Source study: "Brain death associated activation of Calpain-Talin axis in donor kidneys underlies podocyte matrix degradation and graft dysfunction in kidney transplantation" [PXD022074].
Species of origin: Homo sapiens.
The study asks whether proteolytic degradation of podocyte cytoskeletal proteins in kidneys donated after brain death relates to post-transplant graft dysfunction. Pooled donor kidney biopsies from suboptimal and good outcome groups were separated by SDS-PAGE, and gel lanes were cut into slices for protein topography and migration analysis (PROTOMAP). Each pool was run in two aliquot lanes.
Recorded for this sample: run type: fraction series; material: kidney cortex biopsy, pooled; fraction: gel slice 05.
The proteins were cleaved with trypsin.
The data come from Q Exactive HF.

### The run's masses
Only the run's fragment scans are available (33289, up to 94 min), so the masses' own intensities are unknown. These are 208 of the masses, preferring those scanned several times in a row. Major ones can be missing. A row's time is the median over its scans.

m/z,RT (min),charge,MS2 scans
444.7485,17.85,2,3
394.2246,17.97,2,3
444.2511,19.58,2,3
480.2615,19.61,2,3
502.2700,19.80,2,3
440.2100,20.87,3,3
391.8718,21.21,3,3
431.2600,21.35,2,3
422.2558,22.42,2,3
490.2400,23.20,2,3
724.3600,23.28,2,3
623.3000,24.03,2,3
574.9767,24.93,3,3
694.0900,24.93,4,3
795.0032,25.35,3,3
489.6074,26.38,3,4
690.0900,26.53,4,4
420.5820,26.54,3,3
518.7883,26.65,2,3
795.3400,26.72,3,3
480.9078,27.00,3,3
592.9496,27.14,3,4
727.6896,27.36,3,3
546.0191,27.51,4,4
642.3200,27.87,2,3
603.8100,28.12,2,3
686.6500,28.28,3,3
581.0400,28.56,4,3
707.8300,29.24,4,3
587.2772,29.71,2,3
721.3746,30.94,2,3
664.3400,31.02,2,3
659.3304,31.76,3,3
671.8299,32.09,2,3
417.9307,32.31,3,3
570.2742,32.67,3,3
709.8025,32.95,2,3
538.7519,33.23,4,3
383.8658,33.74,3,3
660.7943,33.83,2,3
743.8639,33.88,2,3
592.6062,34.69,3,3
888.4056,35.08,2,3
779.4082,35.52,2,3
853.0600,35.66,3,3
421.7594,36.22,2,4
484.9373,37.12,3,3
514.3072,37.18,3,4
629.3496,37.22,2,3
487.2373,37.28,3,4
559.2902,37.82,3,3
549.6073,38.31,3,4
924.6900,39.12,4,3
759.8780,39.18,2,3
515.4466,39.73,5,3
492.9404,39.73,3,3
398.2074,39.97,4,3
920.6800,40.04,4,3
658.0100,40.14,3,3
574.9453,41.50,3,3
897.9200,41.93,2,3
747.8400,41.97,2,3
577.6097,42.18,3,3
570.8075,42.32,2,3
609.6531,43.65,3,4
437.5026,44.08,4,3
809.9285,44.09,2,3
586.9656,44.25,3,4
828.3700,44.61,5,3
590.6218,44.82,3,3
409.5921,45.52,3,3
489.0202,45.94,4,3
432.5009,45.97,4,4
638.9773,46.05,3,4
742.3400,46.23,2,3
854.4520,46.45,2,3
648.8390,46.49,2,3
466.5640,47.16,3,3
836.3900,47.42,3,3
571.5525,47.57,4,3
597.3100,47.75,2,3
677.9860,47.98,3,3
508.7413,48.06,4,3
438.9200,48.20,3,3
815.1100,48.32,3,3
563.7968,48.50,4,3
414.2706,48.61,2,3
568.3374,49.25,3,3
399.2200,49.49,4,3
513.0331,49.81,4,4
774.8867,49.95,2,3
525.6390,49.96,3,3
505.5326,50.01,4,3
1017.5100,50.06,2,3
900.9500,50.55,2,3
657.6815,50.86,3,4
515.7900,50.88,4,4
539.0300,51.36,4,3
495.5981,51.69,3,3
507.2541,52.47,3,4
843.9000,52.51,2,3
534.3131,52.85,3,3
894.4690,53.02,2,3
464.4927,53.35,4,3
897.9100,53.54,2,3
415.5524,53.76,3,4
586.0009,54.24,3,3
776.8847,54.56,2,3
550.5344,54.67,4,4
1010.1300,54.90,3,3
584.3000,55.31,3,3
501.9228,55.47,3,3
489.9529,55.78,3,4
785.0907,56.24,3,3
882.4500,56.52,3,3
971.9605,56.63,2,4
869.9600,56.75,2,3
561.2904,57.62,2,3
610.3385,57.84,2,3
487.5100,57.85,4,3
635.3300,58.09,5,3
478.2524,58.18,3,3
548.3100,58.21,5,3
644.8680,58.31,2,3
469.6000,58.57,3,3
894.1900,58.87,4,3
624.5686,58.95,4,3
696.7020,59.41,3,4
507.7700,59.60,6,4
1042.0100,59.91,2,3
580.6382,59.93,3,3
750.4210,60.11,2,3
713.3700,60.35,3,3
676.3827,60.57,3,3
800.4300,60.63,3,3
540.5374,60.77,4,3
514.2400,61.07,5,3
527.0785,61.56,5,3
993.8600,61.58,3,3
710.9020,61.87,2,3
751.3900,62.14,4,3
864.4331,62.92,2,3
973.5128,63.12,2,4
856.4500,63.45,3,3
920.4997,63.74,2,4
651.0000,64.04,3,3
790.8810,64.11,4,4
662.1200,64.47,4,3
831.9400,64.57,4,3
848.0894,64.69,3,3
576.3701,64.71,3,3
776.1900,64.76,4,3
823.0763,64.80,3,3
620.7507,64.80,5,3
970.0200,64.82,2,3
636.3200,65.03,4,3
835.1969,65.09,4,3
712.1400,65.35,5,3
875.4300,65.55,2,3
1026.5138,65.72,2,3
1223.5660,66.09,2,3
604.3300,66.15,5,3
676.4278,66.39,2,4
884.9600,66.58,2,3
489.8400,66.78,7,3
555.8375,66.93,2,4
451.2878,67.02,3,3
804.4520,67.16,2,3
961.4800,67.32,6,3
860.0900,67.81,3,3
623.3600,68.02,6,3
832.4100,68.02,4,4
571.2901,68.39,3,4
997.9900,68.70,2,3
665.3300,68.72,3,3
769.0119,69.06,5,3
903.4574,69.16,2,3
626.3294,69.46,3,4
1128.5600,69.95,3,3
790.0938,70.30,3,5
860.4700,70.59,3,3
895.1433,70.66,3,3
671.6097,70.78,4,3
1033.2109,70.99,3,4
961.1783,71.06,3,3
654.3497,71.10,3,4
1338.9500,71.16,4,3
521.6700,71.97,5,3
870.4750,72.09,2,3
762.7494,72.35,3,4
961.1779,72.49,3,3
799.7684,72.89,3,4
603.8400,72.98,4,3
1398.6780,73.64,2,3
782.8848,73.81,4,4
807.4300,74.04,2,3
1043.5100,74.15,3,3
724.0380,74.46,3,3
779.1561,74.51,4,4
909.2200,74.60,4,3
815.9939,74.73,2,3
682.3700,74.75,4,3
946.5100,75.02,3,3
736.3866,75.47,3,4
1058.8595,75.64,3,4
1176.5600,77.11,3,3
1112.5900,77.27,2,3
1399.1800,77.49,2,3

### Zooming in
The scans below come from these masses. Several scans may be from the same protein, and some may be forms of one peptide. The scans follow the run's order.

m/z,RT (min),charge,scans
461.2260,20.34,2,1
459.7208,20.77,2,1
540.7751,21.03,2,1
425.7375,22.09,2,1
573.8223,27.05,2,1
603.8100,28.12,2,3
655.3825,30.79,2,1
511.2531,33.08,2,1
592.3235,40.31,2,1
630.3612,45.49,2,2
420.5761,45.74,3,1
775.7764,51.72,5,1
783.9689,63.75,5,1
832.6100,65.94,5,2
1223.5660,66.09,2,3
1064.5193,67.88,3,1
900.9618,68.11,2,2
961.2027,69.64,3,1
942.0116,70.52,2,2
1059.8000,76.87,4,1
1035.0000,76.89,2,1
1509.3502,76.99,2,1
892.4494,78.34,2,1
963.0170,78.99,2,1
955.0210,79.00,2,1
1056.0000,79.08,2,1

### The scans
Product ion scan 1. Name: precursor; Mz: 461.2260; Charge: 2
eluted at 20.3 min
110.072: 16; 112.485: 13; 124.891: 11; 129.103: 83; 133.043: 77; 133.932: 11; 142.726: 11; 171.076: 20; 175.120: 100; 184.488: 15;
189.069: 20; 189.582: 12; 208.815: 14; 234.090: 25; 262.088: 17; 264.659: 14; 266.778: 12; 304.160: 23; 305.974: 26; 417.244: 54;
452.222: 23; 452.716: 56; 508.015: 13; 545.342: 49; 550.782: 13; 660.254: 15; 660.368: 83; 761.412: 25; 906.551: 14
Candidate: C(cam)TDKLER - 99%
Protein: DnaJ homolog subfamily C member 13 (DNAJC13, O75165)
Identified fragments: 133.043 -> a1+; 175.120 -> y1+; 234.090 -> a2+; 262.088 -> b2+; 264.659 -> y4-NH3++; 304.160 -> y2+; 417.244 -> y3+; 452.222 -> precursor-H2O++; 452.716 -> precursor-NH3++; 545.342 -> y4+; 660.368 -> y5+; 761.412 -> y6+

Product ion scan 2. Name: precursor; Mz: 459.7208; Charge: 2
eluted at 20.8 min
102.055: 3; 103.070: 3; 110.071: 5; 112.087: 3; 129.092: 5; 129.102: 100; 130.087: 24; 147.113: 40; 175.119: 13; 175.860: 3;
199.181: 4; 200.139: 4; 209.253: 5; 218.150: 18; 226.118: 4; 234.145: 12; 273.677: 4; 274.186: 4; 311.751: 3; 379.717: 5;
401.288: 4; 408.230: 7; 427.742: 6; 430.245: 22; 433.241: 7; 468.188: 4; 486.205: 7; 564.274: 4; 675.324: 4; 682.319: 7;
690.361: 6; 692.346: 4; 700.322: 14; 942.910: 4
Candidate: (pyro)-QDKMTNAK - 99%
Protein: Ras GTPase-activating-like protein IQGAP1 (IQGAP1, P46940)
Identified fragments: 129.102 -> y1-H2O+; 130.087 -> y1-NH3+; 147.113 -> y1+; 200.139 -> y2-H2O+; 218.150 -> y2+; 433.241 -> y4+; 468.188 -> b4-H2O+; 486.205 -> b4+

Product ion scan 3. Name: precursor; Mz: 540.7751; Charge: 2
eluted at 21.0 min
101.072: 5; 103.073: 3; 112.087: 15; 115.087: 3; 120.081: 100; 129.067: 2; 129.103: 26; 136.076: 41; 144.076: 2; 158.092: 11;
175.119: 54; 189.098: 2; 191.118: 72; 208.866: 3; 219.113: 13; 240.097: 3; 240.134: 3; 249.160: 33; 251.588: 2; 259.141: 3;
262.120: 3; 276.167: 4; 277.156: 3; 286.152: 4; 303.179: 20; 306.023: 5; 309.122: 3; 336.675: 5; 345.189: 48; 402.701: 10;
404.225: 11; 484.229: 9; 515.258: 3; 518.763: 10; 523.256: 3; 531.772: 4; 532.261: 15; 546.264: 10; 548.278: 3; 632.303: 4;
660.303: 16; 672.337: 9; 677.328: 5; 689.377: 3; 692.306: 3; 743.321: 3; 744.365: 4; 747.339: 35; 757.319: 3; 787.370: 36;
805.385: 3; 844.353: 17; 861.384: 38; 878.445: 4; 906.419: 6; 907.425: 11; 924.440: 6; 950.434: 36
Candidate: IYDREQTR - 99%
Protein: Ras GTPase-activating-like protein IQGAP1 (IQGAP1, P46940)
Identified fragments: 101.072 -> immonium Q; 112.087 -> immonium R-NH3; 136.076 -> immonium Y; 158.092 -> y1-NH3+; 175.119 -> y1+; 249.160 -> a2+; 259.141 -> b2-H2O+; 276.167 -> y2+; 277.156 -> b2+; 286.152 -> internal-RE; 336.675 -> y5-NH3++; 345.189 -> y5++; 402.701 -> y6++; 404.225 -> y3+; 484.229 -> y7++; 515.258 -> y4-H2O+; 531.772 -> precursor-H2O++; 532.261 -> precursor-NH3++; 548.278 -> b4+; 660.303 -> b5-NH3+; 672.337 -> y5-NH3+; 677.328 -> b5+; 689.377 -> y5+; 787.370 -> b6-H2O+; 805.385 -> b6+; 906.419 -> b7+; 950.434 -> y7-NH3+

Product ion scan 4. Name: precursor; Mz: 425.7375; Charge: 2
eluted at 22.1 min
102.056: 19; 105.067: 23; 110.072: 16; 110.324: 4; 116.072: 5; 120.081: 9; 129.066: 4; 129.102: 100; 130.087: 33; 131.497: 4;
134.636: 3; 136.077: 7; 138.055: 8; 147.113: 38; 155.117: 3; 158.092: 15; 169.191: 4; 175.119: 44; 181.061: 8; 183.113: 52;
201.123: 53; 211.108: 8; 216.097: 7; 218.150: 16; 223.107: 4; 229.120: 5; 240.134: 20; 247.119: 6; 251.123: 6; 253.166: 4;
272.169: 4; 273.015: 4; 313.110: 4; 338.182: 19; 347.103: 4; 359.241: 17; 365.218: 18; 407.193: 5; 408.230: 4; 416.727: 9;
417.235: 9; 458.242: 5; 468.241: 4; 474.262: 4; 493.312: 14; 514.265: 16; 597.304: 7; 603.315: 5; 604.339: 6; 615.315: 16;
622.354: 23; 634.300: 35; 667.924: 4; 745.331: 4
Candidate: EVEKFAK - 99%
Protein: DnaJ homolog subfamily C member 13 (DNAJC13, O75165)
Identified fragments: 102.056 -> a1+; 120.081 -> immonium F; 129.102 -> y1-H2O+; 130.087 -> y1-NH3+; 147.113 -> y1+; 201.123 -> a2+; 211.108 -> b2-H2O+; 218.150 -> y2+; 229.120 -> b2+; 365.218 -> y3+; 416.727 -> precursor-H2O++; 468.241 -> b4-H2O+; 493.312 -> y4+; 604.339 -> y5-H2O+; 615.315 -> b5-H2O+; 622.354 -> y5+

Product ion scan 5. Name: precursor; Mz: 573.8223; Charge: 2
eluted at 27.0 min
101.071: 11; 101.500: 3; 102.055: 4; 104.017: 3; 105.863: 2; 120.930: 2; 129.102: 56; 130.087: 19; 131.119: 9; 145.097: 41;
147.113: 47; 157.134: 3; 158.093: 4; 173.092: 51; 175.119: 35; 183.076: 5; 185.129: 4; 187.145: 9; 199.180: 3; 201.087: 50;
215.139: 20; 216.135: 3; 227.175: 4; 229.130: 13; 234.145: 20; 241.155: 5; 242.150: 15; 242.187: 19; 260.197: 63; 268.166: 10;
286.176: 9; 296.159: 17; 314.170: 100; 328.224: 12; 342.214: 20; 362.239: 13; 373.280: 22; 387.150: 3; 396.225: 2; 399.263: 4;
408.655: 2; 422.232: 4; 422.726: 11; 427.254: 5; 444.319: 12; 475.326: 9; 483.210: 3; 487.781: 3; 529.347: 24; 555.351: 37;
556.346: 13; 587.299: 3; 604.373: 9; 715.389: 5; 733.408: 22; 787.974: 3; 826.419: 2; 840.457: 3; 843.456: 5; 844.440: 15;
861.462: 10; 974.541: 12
Candidate: TALQEEIKSK - 99%
Protein: Ras GTPase-activating-like protein IQGAP1 (IQGAP1, P46940) (or a close relative)
Identified fragments: 101.071 -> immonium Q; 102.055 -> immonium E; 129.102 -> y1-H2O+; 130.087 -> y1-NH3+; 145.097 -> a2+; 147.113 -> y1+; 173.092 -> b2+; 216.135 -> y2-H2O+; 234.145 -> y2+; 268.166 -> b3-H2O+; 286.176 -> b3+; 362.239 -> y3+; 387.150 -> internal-QEE; 396.225 -> b4-H2O+; 422.232 -> y7-H2O++; 422.726 -> y7-NH3++; 475.326 -> y4+; 487.781 -> y8++; 604.373 -> y5+; 715.389 -> y6-H2O+; 733.408 -> y6+; 843.456 -> y7-H2O+; 844.440 -> y7-NH3+; 861.462 -> y7+; 974.541 -> y8+

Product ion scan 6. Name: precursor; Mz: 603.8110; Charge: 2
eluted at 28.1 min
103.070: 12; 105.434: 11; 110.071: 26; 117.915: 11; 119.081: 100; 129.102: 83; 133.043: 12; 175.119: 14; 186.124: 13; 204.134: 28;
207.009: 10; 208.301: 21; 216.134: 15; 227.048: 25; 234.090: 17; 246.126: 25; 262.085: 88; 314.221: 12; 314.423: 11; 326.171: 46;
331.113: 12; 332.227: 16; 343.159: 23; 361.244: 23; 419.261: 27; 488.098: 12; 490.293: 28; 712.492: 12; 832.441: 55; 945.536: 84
Candidate: TC(cam)LDNLASKGK - 99%
Protein: Ras GTPase-activating-like protein IQGAP1 (IQGAP1, P46940)
Identified fragments: 129.102 -> y1-H2O+; 133.043 -> immonium C(cam); 186.124 -> y2-H2O+; 204.134 -> y2+; 234.090 -> a2+; 262.085 -> b2+; 332.227 -> y3+; 343.159 -> internal-LDN; 419.261 -> y4+; 490.293 -> y5+; 945.536 -> y9+

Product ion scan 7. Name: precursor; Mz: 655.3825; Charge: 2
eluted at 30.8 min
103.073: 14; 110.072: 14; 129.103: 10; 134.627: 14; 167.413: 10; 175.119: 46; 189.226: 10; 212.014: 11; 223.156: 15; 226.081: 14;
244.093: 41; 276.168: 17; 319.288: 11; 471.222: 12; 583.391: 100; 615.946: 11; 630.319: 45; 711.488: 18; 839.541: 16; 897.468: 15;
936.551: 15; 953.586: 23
Candidate: ENINQKPVVLR - 99%
Protein: DnaJ homolog subfamily C member 13 (DNAJC13, O75165)
Identified fragments: 175.119 -> y1+; 226.081 -> b2-H2O+; 244.093 -> b2+; 471.222 -> b4+; 583.391 -> y5+; 711.488 -> y6+; 839.541 -> y7+; 936.551 -> y8-NH3+; 953.586 -> y8+

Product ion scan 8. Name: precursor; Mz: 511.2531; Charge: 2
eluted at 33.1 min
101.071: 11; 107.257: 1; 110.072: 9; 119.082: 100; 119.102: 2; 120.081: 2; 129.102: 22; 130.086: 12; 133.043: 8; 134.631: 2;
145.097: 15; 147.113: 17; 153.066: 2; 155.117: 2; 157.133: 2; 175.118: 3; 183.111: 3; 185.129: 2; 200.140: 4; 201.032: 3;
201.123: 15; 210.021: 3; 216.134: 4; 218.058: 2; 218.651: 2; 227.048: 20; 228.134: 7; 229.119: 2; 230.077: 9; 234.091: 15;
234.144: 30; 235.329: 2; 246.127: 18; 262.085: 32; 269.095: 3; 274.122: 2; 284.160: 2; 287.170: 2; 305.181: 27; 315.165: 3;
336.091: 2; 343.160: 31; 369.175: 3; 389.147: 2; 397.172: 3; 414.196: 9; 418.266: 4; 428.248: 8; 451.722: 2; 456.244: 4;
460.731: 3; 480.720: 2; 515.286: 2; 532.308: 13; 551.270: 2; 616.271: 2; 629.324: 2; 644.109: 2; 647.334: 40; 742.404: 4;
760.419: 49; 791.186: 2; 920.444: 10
Against scan 6, this peptide measures about 185.12 Da lighter. Shared peaks include scan 6's b2+. Moved by the same mass: that scan's y3+ to 147.113 (y1+ here), y4+ to 234.144 (y2+ here), y5+ to 305.181 (y3+ here), y9+ to 760.419 (y7+ here).
Candidate: TC(cam)LDNLASK - 99%
Protein: Ras GTPase-activating-like protein IQGAP1 (IQGAP1, P46940)
Identified fragments: 129.102 -> y1-H2O+; 130.086 -> y1-NH3+; 133.043 -> immonium C(cam); 147.113 -> y1+; 157.133 -> internal-LA-CO; 185.129 -> internal-LA; 200.140 -> internal-NL-CO; 201.123 -> y4-NH3++; 216.134 -> y2-H2O+; 228.134 -> internal-NL; 229.119 -> internal-LD; 230.077 -> internal-DN; 234.091 -> a2+; 234.144 -> y2+; 246.127 -> internal-C(cam)L-CO; 262.085 -> b2+; 274.122 -> internal-C(cam)L; 287.170 -> y3-H2O+; 305.181 -> y3+; 315.165 -> y6-H2O++; 343.160 -> internal-LDN; 389.147 -> internal-C(cam)LD; 414.196 -> internal-DNLA; 418.266 -> y4+; 451.722 -> y8-H2O++; 456.244 -> internal-LDNL; 460.731 -> y8++; 515.286 -> y5-NH3+; 532.308 -> y5+; 629.324 -> y6-H2O+; 647.334 -> y6+; 742.404 -> y7-H2O+; 760.419 -> y7+; 920.444 -> y8+

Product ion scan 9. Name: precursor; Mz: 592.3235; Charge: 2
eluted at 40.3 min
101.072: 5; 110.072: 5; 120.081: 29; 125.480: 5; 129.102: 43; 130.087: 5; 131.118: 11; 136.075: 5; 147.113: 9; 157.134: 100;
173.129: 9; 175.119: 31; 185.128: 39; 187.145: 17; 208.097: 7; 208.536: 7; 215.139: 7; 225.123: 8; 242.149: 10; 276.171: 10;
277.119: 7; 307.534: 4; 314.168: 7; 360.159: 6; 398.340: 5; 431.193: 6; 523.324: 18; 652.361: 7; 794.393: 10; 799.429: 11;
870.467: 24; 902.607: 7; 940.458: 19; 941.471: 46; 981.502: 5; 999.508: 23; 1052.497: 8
Candidate: ALEAFETFKK - 99%
Protein: Sorbitol dehydrogenase (SORD, Q00796)
Identified fragments: 120.081 -> immonium F; 129.102 -> y1-H2O+; 130.087 -> y1-NH3+; 147.113 -> y1+; 157.134 -> a2+; 185.128 -> b2+; 276.171 -> internal-FK; 314.168 -> b3+; 523.324 -> y4+; 652.361 -> y5+; 799.429 -> y6+; 870.467 -> y7+; 981.502 -> y8-H2O+; 999.508 -> y8+

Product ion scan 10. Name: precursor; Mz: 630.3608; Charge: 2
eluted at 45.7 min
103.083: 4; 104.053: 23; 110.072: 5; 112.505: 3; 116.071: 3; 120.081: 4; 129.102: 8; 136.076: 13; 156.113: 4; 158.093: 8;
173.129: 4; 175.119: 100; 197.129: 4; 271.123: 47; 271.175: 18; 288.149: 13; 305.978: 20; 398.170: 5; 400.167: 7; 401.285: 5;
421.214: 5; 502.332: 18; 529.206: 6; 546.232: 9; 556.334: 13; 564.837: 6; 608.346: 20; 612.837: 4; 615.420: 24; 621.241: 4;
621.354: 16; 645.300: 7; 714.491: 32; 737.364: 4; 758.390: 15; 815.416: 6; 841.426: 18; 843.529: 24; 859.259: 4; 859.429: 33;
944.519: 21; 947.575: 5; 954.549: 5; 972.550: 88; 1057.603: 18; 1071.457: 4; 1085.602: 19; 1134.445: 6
Candidate: MREEVITLIR - 99%
Protein: Ras GTPase-activating-like protein IQGAP1 (IQGAP1, P46940)
Identified fragments: 104.053 -> immonium M; 158.093 -> y1-NH3+; 175.119 -> y1+; 271.123 -> b2-NH3+; 271.175 -> y2-NH3+; 288.149 -> b2+; 400.167 -> b3-NH3+; 401.285 -> y3+; 421.214 -> b7-H2O++; 502.332 -> y4+; 529.206 -> b4-NH3+; 546.232 -> b4+; 556.334 -> y9-NH3++; 564.837 -> y9++; 615.420 -> y5+; 621.354 -> precursor-H2O++; 645.300 -> b5+; 714.491 -> y6+; 758.390 -> b6+; 841.426 -> b7-H2O+; 843.529 -> y7+; 859.429 -> b7+; 954.549 -> y8-H2O+; 1057.603 -> a9+; 1085.602 -> b9+

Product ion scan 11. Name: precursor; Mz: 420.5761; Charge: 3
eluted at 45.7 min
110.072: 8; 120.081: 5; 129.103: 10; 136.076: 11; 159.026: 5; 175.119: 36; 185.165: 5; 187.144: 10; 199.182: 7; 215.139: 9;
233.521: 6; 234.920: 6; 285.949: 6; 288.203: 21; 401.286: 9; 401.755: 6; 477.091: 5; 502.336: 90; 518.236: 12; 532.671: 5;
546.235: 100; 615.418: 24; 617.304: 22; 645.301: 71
The same neutral mass as scan 10, in a different charge state and at about the same time. The peaks in common include scan 10's b4+, b5+, y1+, y3+, y4+ and y5+.
Candidate: MREEVITLIR - 99%
Protein: Ras GTPase-activating-like protein IQGAP1 (IQGAP1, P46940)
Identified fragments: 175.119 -> y1+; 187.144 -> internal-IT-CO; 215.139 -> internal-IT; 288.203 -> y2+; 401.286 -> y3+; 502.336 -> y4+; 518.236 -> a4+; 546.235 -> b4+; 615.418 -> y5+; 617.304 -> a5+; 645.301 -> b5+

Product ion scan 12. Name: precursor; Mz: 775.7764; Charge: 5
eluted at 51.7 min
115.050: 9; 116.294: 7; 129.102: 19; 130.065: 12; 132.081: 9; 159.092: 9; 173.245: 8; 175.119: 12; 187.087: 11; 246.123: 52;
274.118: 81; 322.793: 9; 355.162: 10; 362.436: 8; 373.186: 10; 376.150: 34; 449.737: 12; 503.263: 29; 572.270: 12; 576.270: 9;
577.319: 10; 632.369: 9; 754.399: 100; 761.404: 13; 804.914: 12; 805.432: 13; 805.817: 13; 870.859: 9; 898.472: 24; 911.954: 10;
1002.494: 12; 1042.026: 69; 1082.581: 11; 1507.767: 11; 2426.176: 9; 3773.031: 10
Candidate: SWVNQM(ox)ESQTGEASKLPYDVTPEQALAHEEVKTR - 90%
Protein: Ras GTPase-activating-like protein IQGAP1 (IQGAP1, P46940)
Identified fragments: 159.092 -> immonium W; 175.119 -> y1+; 246.123 -> a2+; 274.118 -> b2+; 355.162 -> internal-PEQ; 373.186 -> b3+; 376.150 -> internal-PYD; 449.737 -> y7++; 503.263 -> y13+++; 577.319 -> y10++; 632.369 -> y5+; 754.399 -> y13++; 761.404 -> y6+; 804.914 -> y14++; 898.472 -> y7+; 911.954 -> y16++; 1042.026 -> y18++; 1082.581 -> y9+; 1507.767 -> y13+

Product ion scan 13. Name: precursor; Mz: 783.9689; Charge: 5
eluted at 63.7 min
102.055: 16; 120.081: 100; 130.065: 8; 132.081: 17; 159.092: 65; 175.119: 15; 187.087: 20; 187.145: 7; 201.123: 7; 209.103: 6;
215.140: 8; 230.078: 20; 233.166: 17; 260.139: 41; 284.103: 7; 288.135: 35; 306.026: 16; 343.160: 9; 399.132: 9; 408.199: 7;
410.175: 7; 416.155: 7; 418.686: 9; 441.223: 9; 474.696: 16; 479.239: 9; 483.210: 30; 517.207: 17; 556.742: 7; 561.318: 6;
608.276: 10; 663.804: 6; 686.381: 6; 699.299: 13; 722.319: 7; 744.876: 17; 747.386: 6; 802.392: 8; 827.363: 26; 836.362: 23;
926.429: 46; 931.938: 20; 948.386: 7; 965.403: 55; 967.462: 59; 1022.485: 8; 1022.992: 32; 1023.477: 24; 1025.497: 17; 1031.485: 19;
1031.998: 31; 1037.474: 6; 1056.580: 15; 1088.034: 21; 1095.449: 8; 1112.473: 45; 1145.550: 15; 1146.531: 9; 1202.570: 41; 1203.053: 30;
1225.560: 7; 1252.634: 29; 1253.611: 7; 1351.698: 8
Candidate: AQAHAENNEFITWNDIQAC(cam)VDHVNLVVQEEHER - 99%
Protein: Ras GTPase-activating-like protein IQGAP1 (IQGAP1, P46940)
Identified fragments: 102.055 -> immonium E; 120.081 -> immonium F; 159.092 -> immonium W; 175.119 -> y1+; 187.145 -> internal-IT-CO; 209.103 -> internal-AH; 215.140 -> internal-IT; 230.078 -> internal-ND; 260.139 -> internal-TW-CO; 288.135 -> internal-TW; 343.160 -> internal-NDI; 408.199 -> b4+; 410.175 -> b8-NH3++; 416.155 -> internal-WND; 418.686 -> b8++; 441.223 -> y3+; 474.696 -> b9-NH3++; 479.239 -> b5+; 483.210 -> b9++; 517.207 -> internal-TWND; 556.742 -> b10++; 608.276 -> b6+; 663.804 -> b12++; 699.299 -> y5+; 722.319 -> b7+; 744.876 -> y12++; 802.392 -> y13++; 827.363 -> y6+; 836.362 -> b8+; 926.429 -> y7+; 931.938 -> y15++; 948.386 -> b9-NH3+; 965.403 -> b9+; 967.462 -> y16++; 1022.485 -> y17-H2O++; 1022.992 -> y17-NH3++; 1025.497 -> y8+; 1031.485 -> y17++; 1088.034 -> y18++; 1095.449 -> b10-NH3+; 1112.473 -> b10+; 1145.550 -> y19++; 1146.531 -> y28+++; 1202.570 -> y20++; 1225.560 -> b11+; 1252.634 -> y10+; 1351.698 -> y11+

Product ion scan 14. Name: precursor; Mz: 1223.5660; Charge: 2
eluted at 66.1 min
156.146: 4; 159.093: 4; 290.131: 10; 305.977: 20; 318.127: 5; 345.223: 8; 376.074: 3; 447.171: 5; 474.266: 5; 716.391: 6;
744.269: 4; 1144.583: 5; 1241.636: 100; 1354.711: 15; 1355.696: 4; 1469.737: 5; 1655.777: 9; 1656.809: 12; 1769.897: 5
Candidate: WMEAC(cam)LGEDLPPTTELEEGLR - 90%
Protein: Ras GTPase-activating-like protein IQGAP1 (IQGAP1, P46940)
Identified fragments: 159.093 -> immonium W; 290.131 -> a2+; 318.127 -> b2+; 345.223 -> y3+; 447.171 -> b3+; 474.266 -> y4+; 716.391 -> y6+; 1144.583 -> y10+; 1241.636 -> y11+; 1354.711 -> y12+; 1469.737 -> y13+

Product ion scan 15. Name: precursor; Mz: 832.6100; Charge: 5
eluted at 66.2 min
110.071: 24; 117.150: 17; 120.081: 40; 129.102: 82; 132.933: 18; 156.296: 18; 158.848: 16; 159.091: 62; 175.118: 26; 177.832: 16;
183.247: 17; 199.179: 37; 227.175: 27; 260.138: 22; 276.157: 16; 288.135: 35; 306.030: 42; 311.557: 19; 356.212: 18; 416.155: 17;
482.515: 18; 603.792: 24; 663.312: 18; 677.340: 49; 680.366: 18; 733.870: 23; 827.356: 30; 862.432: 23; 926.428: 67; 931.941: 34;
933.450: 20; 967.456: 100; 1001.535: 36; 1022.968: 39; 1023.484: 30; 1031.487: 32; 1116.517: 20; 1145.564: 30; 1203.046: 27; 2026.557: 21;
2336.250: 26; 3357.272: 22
Candidate: LKAQAHAENNEFITWNDIQAC(cam)VDHVNLVVQEEHER with an M+2 precursor - 55%; else LKAQAHAENNEFITWN(deam)DIQAC(cam)VDHVNLVVQEEHER with an M+1 precursor - 35%
Protein: Ras GTPase-activating-like protein IQGAP1 (IQGAP1, P46940)
Identified fragments for the leading candidate: 110.071 -> immonium H; 120.081 -> immonium F; 159.091 -> immonium W; 175.118 -> y1+; 260.138 -> internal-TW-CO; 288.135 -> internal-TW; 416.155 -> internal-WND; 603.792 -> b11++; 733.870 -> b13++; 827.356 -> y6+; 926.428 -> y7+; 931.941 -> y15++; 967.456 -> y16++; 1022.968 -> y17-NH3++; 1031.487 -> y17++

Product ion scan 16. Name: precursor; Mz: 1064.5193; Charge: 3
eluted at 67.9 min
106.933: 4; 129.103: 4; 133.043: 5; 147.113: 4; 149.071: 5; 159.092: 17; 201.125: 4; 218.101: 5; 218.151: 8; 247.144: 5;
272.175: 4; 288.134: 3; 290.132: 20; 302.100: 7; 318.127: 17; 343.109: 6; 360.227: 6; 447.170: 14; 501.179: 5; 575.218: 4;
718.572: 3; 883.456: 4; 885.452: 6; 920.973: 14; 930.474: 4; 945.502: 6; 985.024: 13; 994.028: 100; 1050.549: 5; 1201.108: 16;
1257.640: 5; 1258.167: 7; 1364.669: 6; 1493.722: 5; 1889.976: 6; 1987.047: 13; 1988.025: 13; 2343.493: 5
Relative to scan 14, this peptide measures about 745.42 Da heavier. Recurring here: that scan's b2+ and b3+. Shifted by that mass: scan 14's y10+ to 1889.976 (y17+ here), y11+ to 1987.047 (y18+ here).
Candidate: WMEAC(cam)LGEDLPPTTELEEGLRNGVYLAK - 90%
Protein: Ras GTPase-activating-like protein IQGAP1 (IQGAP1, P46940)
Identified fragments: 129.103 -> y1-H2O+; 133.043 -> immonium C(cam); 147.113 -> y1+; 159.092 -> immonium W; 201.125 -> y2-NH3+; 218.151 -> y2+; 290.132 -> a2+; 302.100 -> internal-GED; 318.127 -> b2+; 447.170 -> b3+; 945.502 -> y17++; 985.024 -> y18-H2O++; 994.028 -> y18++; 1201.108 -> y22++; 1257.640 -> y23++; 1364.669 -> y25-NH3++; 1889.976 -> y17+; 1987.047 -> y18+

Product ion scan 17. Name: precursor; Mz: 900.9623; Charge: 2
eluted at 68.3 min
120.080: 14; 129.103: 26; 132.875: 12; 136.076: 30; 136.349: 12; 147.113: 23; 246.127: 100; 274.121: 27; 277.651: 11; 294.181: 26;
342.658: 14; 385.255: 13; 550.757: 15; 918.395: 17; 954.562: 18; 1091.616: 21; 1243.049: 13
Candidate: C(cam)IYC(cam)IHALSLYLFK - 90%
Protein: Ras GTPase-activating-like protein IQGAP1 (IQGAP1, P46940)
Identified fragments: 120.080 -> immonium F; 129.103 -> y1-H2O+; 136.076 -> immonium Y; 147.113 -> y1+; 246.127 -> a2+; 274.121 -> b2+; 294.181 -> y2+; 550.757 -> b9-H2O++; 918.395 -> b7+; 954.562 -> y8+; 1091.616 -> y9+

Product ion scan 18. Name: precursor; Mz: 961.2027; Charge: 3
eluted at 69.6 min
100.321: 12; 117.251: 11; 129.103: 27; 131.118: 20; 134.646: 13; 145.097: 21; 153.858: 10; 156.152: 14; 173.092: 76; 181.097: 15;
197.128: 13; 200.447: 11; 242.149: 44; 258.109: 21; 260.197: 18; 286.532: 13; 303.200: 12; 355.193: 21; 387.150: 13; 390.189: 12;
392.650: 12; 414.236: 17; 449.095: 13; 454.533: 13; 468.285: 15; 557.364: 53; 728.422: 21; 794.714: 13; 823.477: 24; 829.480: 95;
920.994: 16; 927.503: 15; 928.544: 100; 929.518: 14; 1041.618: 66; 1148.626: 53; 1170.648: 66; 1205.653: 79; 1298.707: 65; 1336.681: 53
Candidate: TALQEEIKSKVDQIQEIVTGNPTVIK - 90%
Protein: Ras GTPase-activating-like protein IQGAP1 (IQGAP1, P46940)
Identified fragments: 129.103 -> y1-H2O+; 145.097 -> a2+; 173.092 -> b2+; 242.149 -> internal-LQ; 258.109 -> internal-QE; 260.197 -> y2+; 387.150 -> internal-QEE; 414.236 -> b4+; 557.364 -> y5+; 728.422 -> y7+; 829.480 -> y8+; 920.994 -> b16++; 928.544 -> y9+; 1041.618 -> y10+; 1298.707 -> y12+

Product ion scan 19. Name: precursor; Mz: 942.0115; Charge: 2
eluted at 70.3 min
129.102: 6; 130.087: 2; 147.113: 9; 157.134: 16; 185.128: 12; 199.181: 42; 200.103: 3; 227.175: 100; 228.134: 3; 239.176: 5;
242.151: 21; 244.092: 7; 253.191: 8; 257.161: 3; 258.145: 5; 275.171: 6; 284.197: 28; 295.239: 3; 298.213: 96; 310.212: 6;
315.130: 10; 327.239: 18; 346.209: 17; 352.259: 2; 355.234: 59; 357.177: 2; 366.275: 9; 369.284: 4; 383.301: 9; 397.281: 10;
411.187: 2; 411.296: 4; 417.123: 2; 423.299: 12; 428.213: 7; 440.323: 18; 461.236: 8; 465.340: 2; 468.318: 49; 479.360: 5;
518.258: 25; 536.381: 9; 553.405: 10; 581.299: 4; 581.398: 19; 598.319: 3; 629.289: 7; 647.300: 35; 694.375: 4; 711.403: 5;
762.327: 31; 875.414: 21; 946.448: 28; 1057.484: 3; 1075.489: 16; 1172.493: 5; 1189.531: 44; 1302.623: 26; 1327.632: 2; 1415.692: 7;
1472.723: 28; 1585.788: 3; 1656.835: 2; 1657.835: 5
Candidate: ILAIGLINEALDEGDAQK - 99%
Protein: Ras GTPase-activating-like protein IQGAP1 (IQGAP1, P46940)
Identified fragments: 129.102 -> y1-H2O+; 130.087 -> y1-NH3+; 147.113 -> y1+; 157.134 -> internal-LA-CO; 185.128 -> internal-LA; 199.181 -> a2+; 200.103 -> internal-AQ; 227.175 -> b2+; 228.134 -> internal-IN; 242.151 -> internal-AIG; 244.092 -> internal-NE; 257.161 -> y2-H2O+; 258.145 -> y2-NH3+; 275.171 -> y2+; 284.197 -> internal-IGL; 298.213 -> b3+; 315.130 -> internal-NEA; 346.209 -> y3+; 355.234 -> internal-LAIG; 357.177 -> internal-INE; 383.301 -> a4+; 397.281 -> internal-IGLI; 411.296 -> b4+; 417.123 -> internal-DEGD; 428.213 -> internal-INEA; 440.323 -> a5+; 461.236 -> y4+; 468.318 -> b5+; 518.258 -> y5+; 553.405 -> a6+; 581.398 -> b6+; 629.289 -> y6-H2O+; 647.300 -> y6+; 762.327 -> y7+; 875.414 -> y8+; 946.448 -> y9+; 1057.484 -> y10-H2O+; 1075.489 -> y10+; 1189.531 -> y11+; 1302.623 -> y12+; 1415.692 -> y13+; 1472.723 -> y14+; 1656.835 -> y16+

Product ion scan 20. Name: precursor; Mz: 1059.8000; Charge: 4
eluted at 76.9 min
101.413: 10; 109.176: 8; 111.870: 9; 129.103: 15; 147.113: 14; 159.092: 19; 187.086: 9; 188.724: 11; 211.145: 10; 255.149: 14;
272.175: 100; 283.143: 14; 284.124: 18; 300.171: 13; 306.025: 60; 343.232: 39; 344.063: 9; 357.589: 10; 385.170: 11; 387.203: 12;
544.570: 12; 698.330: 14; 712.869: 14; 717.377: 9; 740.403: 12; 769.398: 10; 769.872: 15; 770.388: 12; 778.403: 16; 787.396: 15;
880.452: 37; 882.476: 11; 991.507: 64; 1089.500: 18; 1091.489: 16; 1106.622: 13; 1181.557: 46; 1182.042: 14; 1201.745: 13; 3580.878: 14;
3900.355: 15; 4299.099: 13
Candidate: IPADTFAALKNPNAMLVNLEEPLASTYQDILYQAKQDK with an M+2 precursor - 45%; else IPADTFAALKNPNAMLVN(deam)LEEPLASTYQDILYQAKQDK with an M+1 precursor - 15%; else anything else - 40%
Protein: Ras GTPase-activating-like protein IQGAP1 (IQGAP1, P46940), if the peptide is right
Identified fragments for the leading candidate: 129.103 -> y1-H2O+; 147.113 -> y1+; 187.086 -> y3-NH3++; 211.145 -> b2+; 283.143 -> internal-PNA; 284.124 -> internal-PAD; 385.170 -> internal-PADT; 712.869 -> b14++; 717.377 -> y6+; 769.398 -> b8-H2O+; 769.872 -> b15-NH3++; 778.403 -> b15++; 787.396 -> b8+; 880.452 -> y7+; 882.476 -> b9-H2O+; 991.507 -> y17++; 1106.622 -> y9+

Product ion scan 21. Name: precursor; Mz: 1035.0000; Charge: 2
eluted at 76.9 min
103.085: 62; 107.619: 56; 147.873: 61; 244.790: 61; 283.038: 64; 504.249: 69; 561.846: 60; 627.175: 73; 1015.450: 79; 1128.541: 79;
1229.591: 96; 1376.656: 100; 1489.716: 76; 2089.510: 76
Candidate: FMDSVIFTLYNYASNQR - 90%
Protein: Ras GTPase-activating-like protein IQGAP1 (IQGAP1, P46940)
Identified fragments: 504.249 -> y4+; 1015.450 -> y8+; 1128.541 -> y9+; 1229.591 -> y10+; 1376.656 -> y11+; 1489.716 -> y12+

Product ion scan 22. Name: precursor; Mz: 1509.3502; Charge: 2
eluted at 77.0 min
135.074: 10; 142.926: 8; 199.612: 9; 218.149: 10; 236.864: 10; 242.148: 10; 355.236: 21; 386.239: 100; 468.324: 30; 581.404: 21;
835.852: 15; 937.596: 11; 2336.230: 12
Candidate: ILAIGLINEALDEGDAQKTLQALQIPAAK - 60%; else anything else - 40%
Protein: Ras GTPase-activating-like protein IQGAP1 (IQGAP1, P46940), if the peptide is right
Identified fragments: 218.149 -> y2+; 242.148 -> internal-LQ; 355.236 -> internal-LQI; 386.239 -> y4+; 468.324 -> b5+; 581.404 -> b6+

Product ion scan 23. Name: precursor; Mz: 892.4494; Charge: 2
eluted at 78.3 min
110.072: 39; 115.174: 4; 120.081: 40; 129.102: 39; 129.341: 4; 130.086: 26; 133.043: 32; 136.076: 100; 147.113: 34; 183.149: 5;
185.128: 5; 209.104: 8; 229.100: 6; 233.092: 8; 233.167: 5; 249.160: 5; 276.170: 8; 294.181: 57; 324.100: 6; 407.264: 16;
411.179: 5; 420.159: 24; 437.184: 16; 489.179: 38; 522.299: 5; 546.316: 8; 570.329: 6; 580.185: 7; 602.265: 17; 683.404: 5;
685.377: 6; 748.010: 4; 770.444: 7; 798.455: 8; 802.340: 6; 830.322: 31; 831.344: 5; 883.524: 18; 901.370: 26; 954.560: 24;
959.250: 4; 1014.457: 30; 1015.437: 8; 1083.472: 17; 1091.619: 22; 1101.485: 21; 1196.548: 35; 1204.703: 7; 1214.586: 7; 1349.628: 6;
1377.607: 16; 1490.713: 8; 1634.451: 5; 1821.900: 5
Against scan 17, this peptide measures about 17.03 Da lighter. The peaks in common include that scan's y1+, y2+, y8+ and y9+. Shifted by that mass: scan 17's b7+ to 901.370.
Candidate: C(pyrocam)IYC(cam)IHALSLYLFK - 70%; else anything else - 30%
Protein: Ras GTPase-activating-like protein IQGAP1 (IQGAP1, P46940), if the peptide is right
Identified fragments: 110.072 -> immonium H; 120.081 -> immonium F; 129.102 -> y1-H2O+; 130.086 -> y1-NH3+; 133.043 -> immonium C(cam); 136.076 -> immonium Y; 147.113 -> y1+; 185.128 -> internal-AL; 209.104 -> internal-HA; 229.100 -> a2+; 276.170 -> y2-H2O+; 294.181 -> y2+; 324.100 -> internal-YC(cam); 407.264 -> y3+; 411.179 -> internal-C(cam)IH; 420.159 -> b3+; 437.184 -> internal-IYC(cam); 546.316 -> y9++; 570.329 -> y4+; 580.185 -> b4+; 683.404 -> y5+; 770.444 -> y6+; 802.340 -> a6+; 830.322 -> b6+; 883.524 -> y7+; 901.370 -> b7+; 954.560 -> y8+; 1014.457 -> b8+; 1083.472 -> b9-H2O+; 1091.619 -> y9+; 1101.485 -> b9+; 1196.548 -> b10-H2O+; 1204.703 -> y10+; 1214.586 -> b10+; 1349.628 -> a11+; 1377.607 -> b11+; 1490.713 -> b12+

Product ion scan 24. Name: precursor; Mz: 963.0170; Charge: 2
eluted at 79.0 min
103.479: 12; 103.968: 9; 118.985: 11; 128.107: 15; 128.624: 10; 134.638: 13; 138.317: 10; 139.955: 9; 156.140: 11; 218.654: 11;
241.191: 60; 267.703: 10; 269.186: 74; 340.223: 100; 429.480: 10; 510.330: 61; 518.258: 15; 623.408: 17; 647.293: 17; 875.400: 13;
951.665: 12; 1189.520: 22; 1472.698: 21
Relative to scan 19, the neutral mass is about 42.01 Da heavier. Recurring here: that scan's y5+, y6+, y8+, y11+ and y14+. Moved by the same mass: that scan's b2+ to 269.186, b3+ to 340.223, b5+ to 510.330, b6+ to 623.408.
Candidate: (ac)-ILAIGLINEALDEGDAQK - 90%
Protein: Ras GTPase-activating-like protein IQGAP1 (IQGAP1, P46940)
Identified fragments: 128.107 -> a1+; 241.191 -> a2+; 269.186 -> b2+; 340.223 -> b3+; 510.330 -> b5+; 518.258 -> y5+; 623.408 -> b6+; 647.293 -> y6+; 875.400 -> y8+; 1189.520 -> y11+; 1472.698 -> y14+

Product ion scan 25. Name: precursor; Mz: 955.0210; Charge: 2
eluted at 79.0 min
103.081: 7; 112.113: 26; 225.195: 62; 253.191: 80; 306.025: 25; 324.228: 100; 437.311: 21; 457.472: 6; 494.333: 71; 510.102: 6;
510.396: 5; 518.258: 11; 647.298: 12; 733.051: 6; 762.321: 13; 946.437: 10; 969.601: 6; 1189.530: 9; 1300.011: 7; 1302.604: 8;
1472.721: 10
Relative to scan 19, the neutral mass is about 26.02 Da heavier. Shared peaks include scan 19's y5+, y6+, y7+, y9+, y11+, y12+ and y14+. Moved by the same mass: scan 19's b2+ to 253.191, b3+ to 324.228, b4+ to 437.311, b5+ to 494.333.
Candidate: (+26)-ILAIGLINEALDEGDAQK - 90%
Protein: Ras GTPase-activating-like protein IQGAP1 (IQGAP1, P46940)
Identified fragments: 112.113 -> a1+; 225.195 -> a2+; 253.191 -> b2+; 324.228 -> b3+; 437.311 -> b4+; 494.333 -> b5+; 518.258 -> y5+; 647.298 -> y6+; 762.321 -> y7+; 946.437 -> y9+; 1189.530 -> y11+; 1302.604 -> y12+; 1472.721 -> y14+

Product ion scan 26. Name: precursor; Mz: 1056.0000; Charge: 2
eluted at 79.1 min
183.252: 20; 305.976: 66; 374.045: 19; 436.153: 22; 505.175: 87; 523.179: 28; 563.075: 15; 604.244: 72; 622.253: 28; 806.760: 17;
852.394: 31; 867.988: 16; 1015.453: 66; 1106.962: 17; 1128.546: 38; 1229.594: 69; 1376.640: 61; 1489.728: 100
Against scan 21, this peptide measures about 42.00 Da heavier. Shared peaks include that scan's y8+, y9+, y10+, y11+ and y12+.
Candidate: (+26)-FM(ox)DSVIFTLYNYASNQR - 90%
Protein: Ras GTPase-activating-like protein IQGAP1 (IQGAP1, P46940)
Identified fragments: 436.153 -> b3+; 505.175 -> b4-H2O+; 523.179 -> b4+; 604.244 -> b5-H2O+; 622.253 -> b5+; 852.394 -> y7+; 1015.453 -> y8+; 1128.546 -> y9+; 1229.594 -> y10+; 1376.640 -> y11+; 1489.728 -> y12+

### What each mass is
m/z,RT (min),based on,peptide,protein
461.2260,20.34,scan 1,C(cam)TDKLER,DNAJC13
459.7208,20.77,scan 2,(pyro)-QDKMTNAK,IQGAP1
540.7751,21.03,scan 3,IYDREQTR,IQGAP1
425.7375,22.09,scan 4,EVEKFAK,DNAJC13
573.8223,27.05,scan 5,TALQEEIKSK,IQGAP1 (or a close relative)
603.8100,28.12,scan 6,TC(cam)LDNLASKGK,IQGAP1
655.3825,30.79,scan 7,ENINQKPVVLR,DNAJC13
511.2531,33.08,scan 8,TC(cam)LDNLASK,IQGAP1
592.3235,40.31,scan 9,ALEAFETFKK,SORD
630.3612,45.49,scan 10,MREEVITLIR,IQGAP1
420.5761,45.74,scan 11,MREEVITLIR,IQGAP1
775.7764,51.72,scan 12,SWVNQM(ox)ESQTGEASKLPYDVTPEQALAHEEVKTR,IQGAP1
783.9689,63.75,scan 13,AQAHAENNEFITWNDIQAC(cam)VDHVNLVVQEEHER,IQGAP1
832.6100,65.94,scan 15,LKAQAHAENNEFITWNDIQAC(cam)VDHVNLVVQEEHER with an M+2 precursor (uncertain),IQGAP1
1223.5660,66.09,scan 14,WMEAC(cam)LGEDLPPTTELEEGLR,IQGAP1
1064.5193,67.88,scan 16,WMEAC(cam)LGEDLPPTTELEEGLRNGVYLAK,IQGAP1
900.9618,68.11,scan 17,C(cam)IYC(cam)IHALSLYLFK,IQGAP1
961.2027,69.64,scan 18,TALQEEIKSKVDQIQEIVTGNPTVIK,IQGAP1
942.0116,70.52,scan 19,ILAIGLINEALDEGDAQK,IQGAP1
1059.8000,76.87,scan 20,IPADTFAALKNPNAMLVNLEEPLASTYQDILYQAKQDK with an M+2 precursor (only a guess),"IQGAP1, if the peptide is right"
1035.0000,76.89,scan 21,FMDSVIFTLYNYASNQR,IQGAP1
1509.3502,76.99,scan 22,ILAIGLINEALDEGDAQKTLQALQIPAAK (uncertain),"IQGAP1, if the peptide is right"
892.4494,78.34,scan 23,C(pyrocam)IYC(cam)IHALSLYLFK (uncertain),"IQGAP1, if the peptide is right"
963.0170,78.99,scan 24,(ac)-ILAIGLINEALDEGDAQK,IQGAP1
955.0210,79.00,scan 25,(+26)-ILAIGLINEALDEGDAQK,IQGAP1
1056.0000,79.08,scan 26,(+26)-FM(ox)DSVIFTLYNYASNQR,IQGAP1

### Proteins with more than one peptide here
- Scans 1, 4 and 7: 3 peptides of DnaJ homolog subfamily C member 13 (DNAJC13, O75165). These scans cover residues 710-716, 736-746 and 904-910 of its 2243 residues.
- Scans 2, 3, 5, 6, 8, 10, 11, 12, 13, 14, 15, 16, 17, 18, 19, 21, 24, 25 and 26: 15 peptides of Ras GTPase-activating-like protein IQGAP1 (IQGAP1, P46940). These scans cover residues 53-80, 95-102, 148-161, 267-274, 504-556, 892-901, 1001-1017, 1028-1053, 1097-1130 and 1533-1543 of its 1657 residues. 1 of the peptides could also come from a close relative. Scans 20, 22 and 23 may belong here too.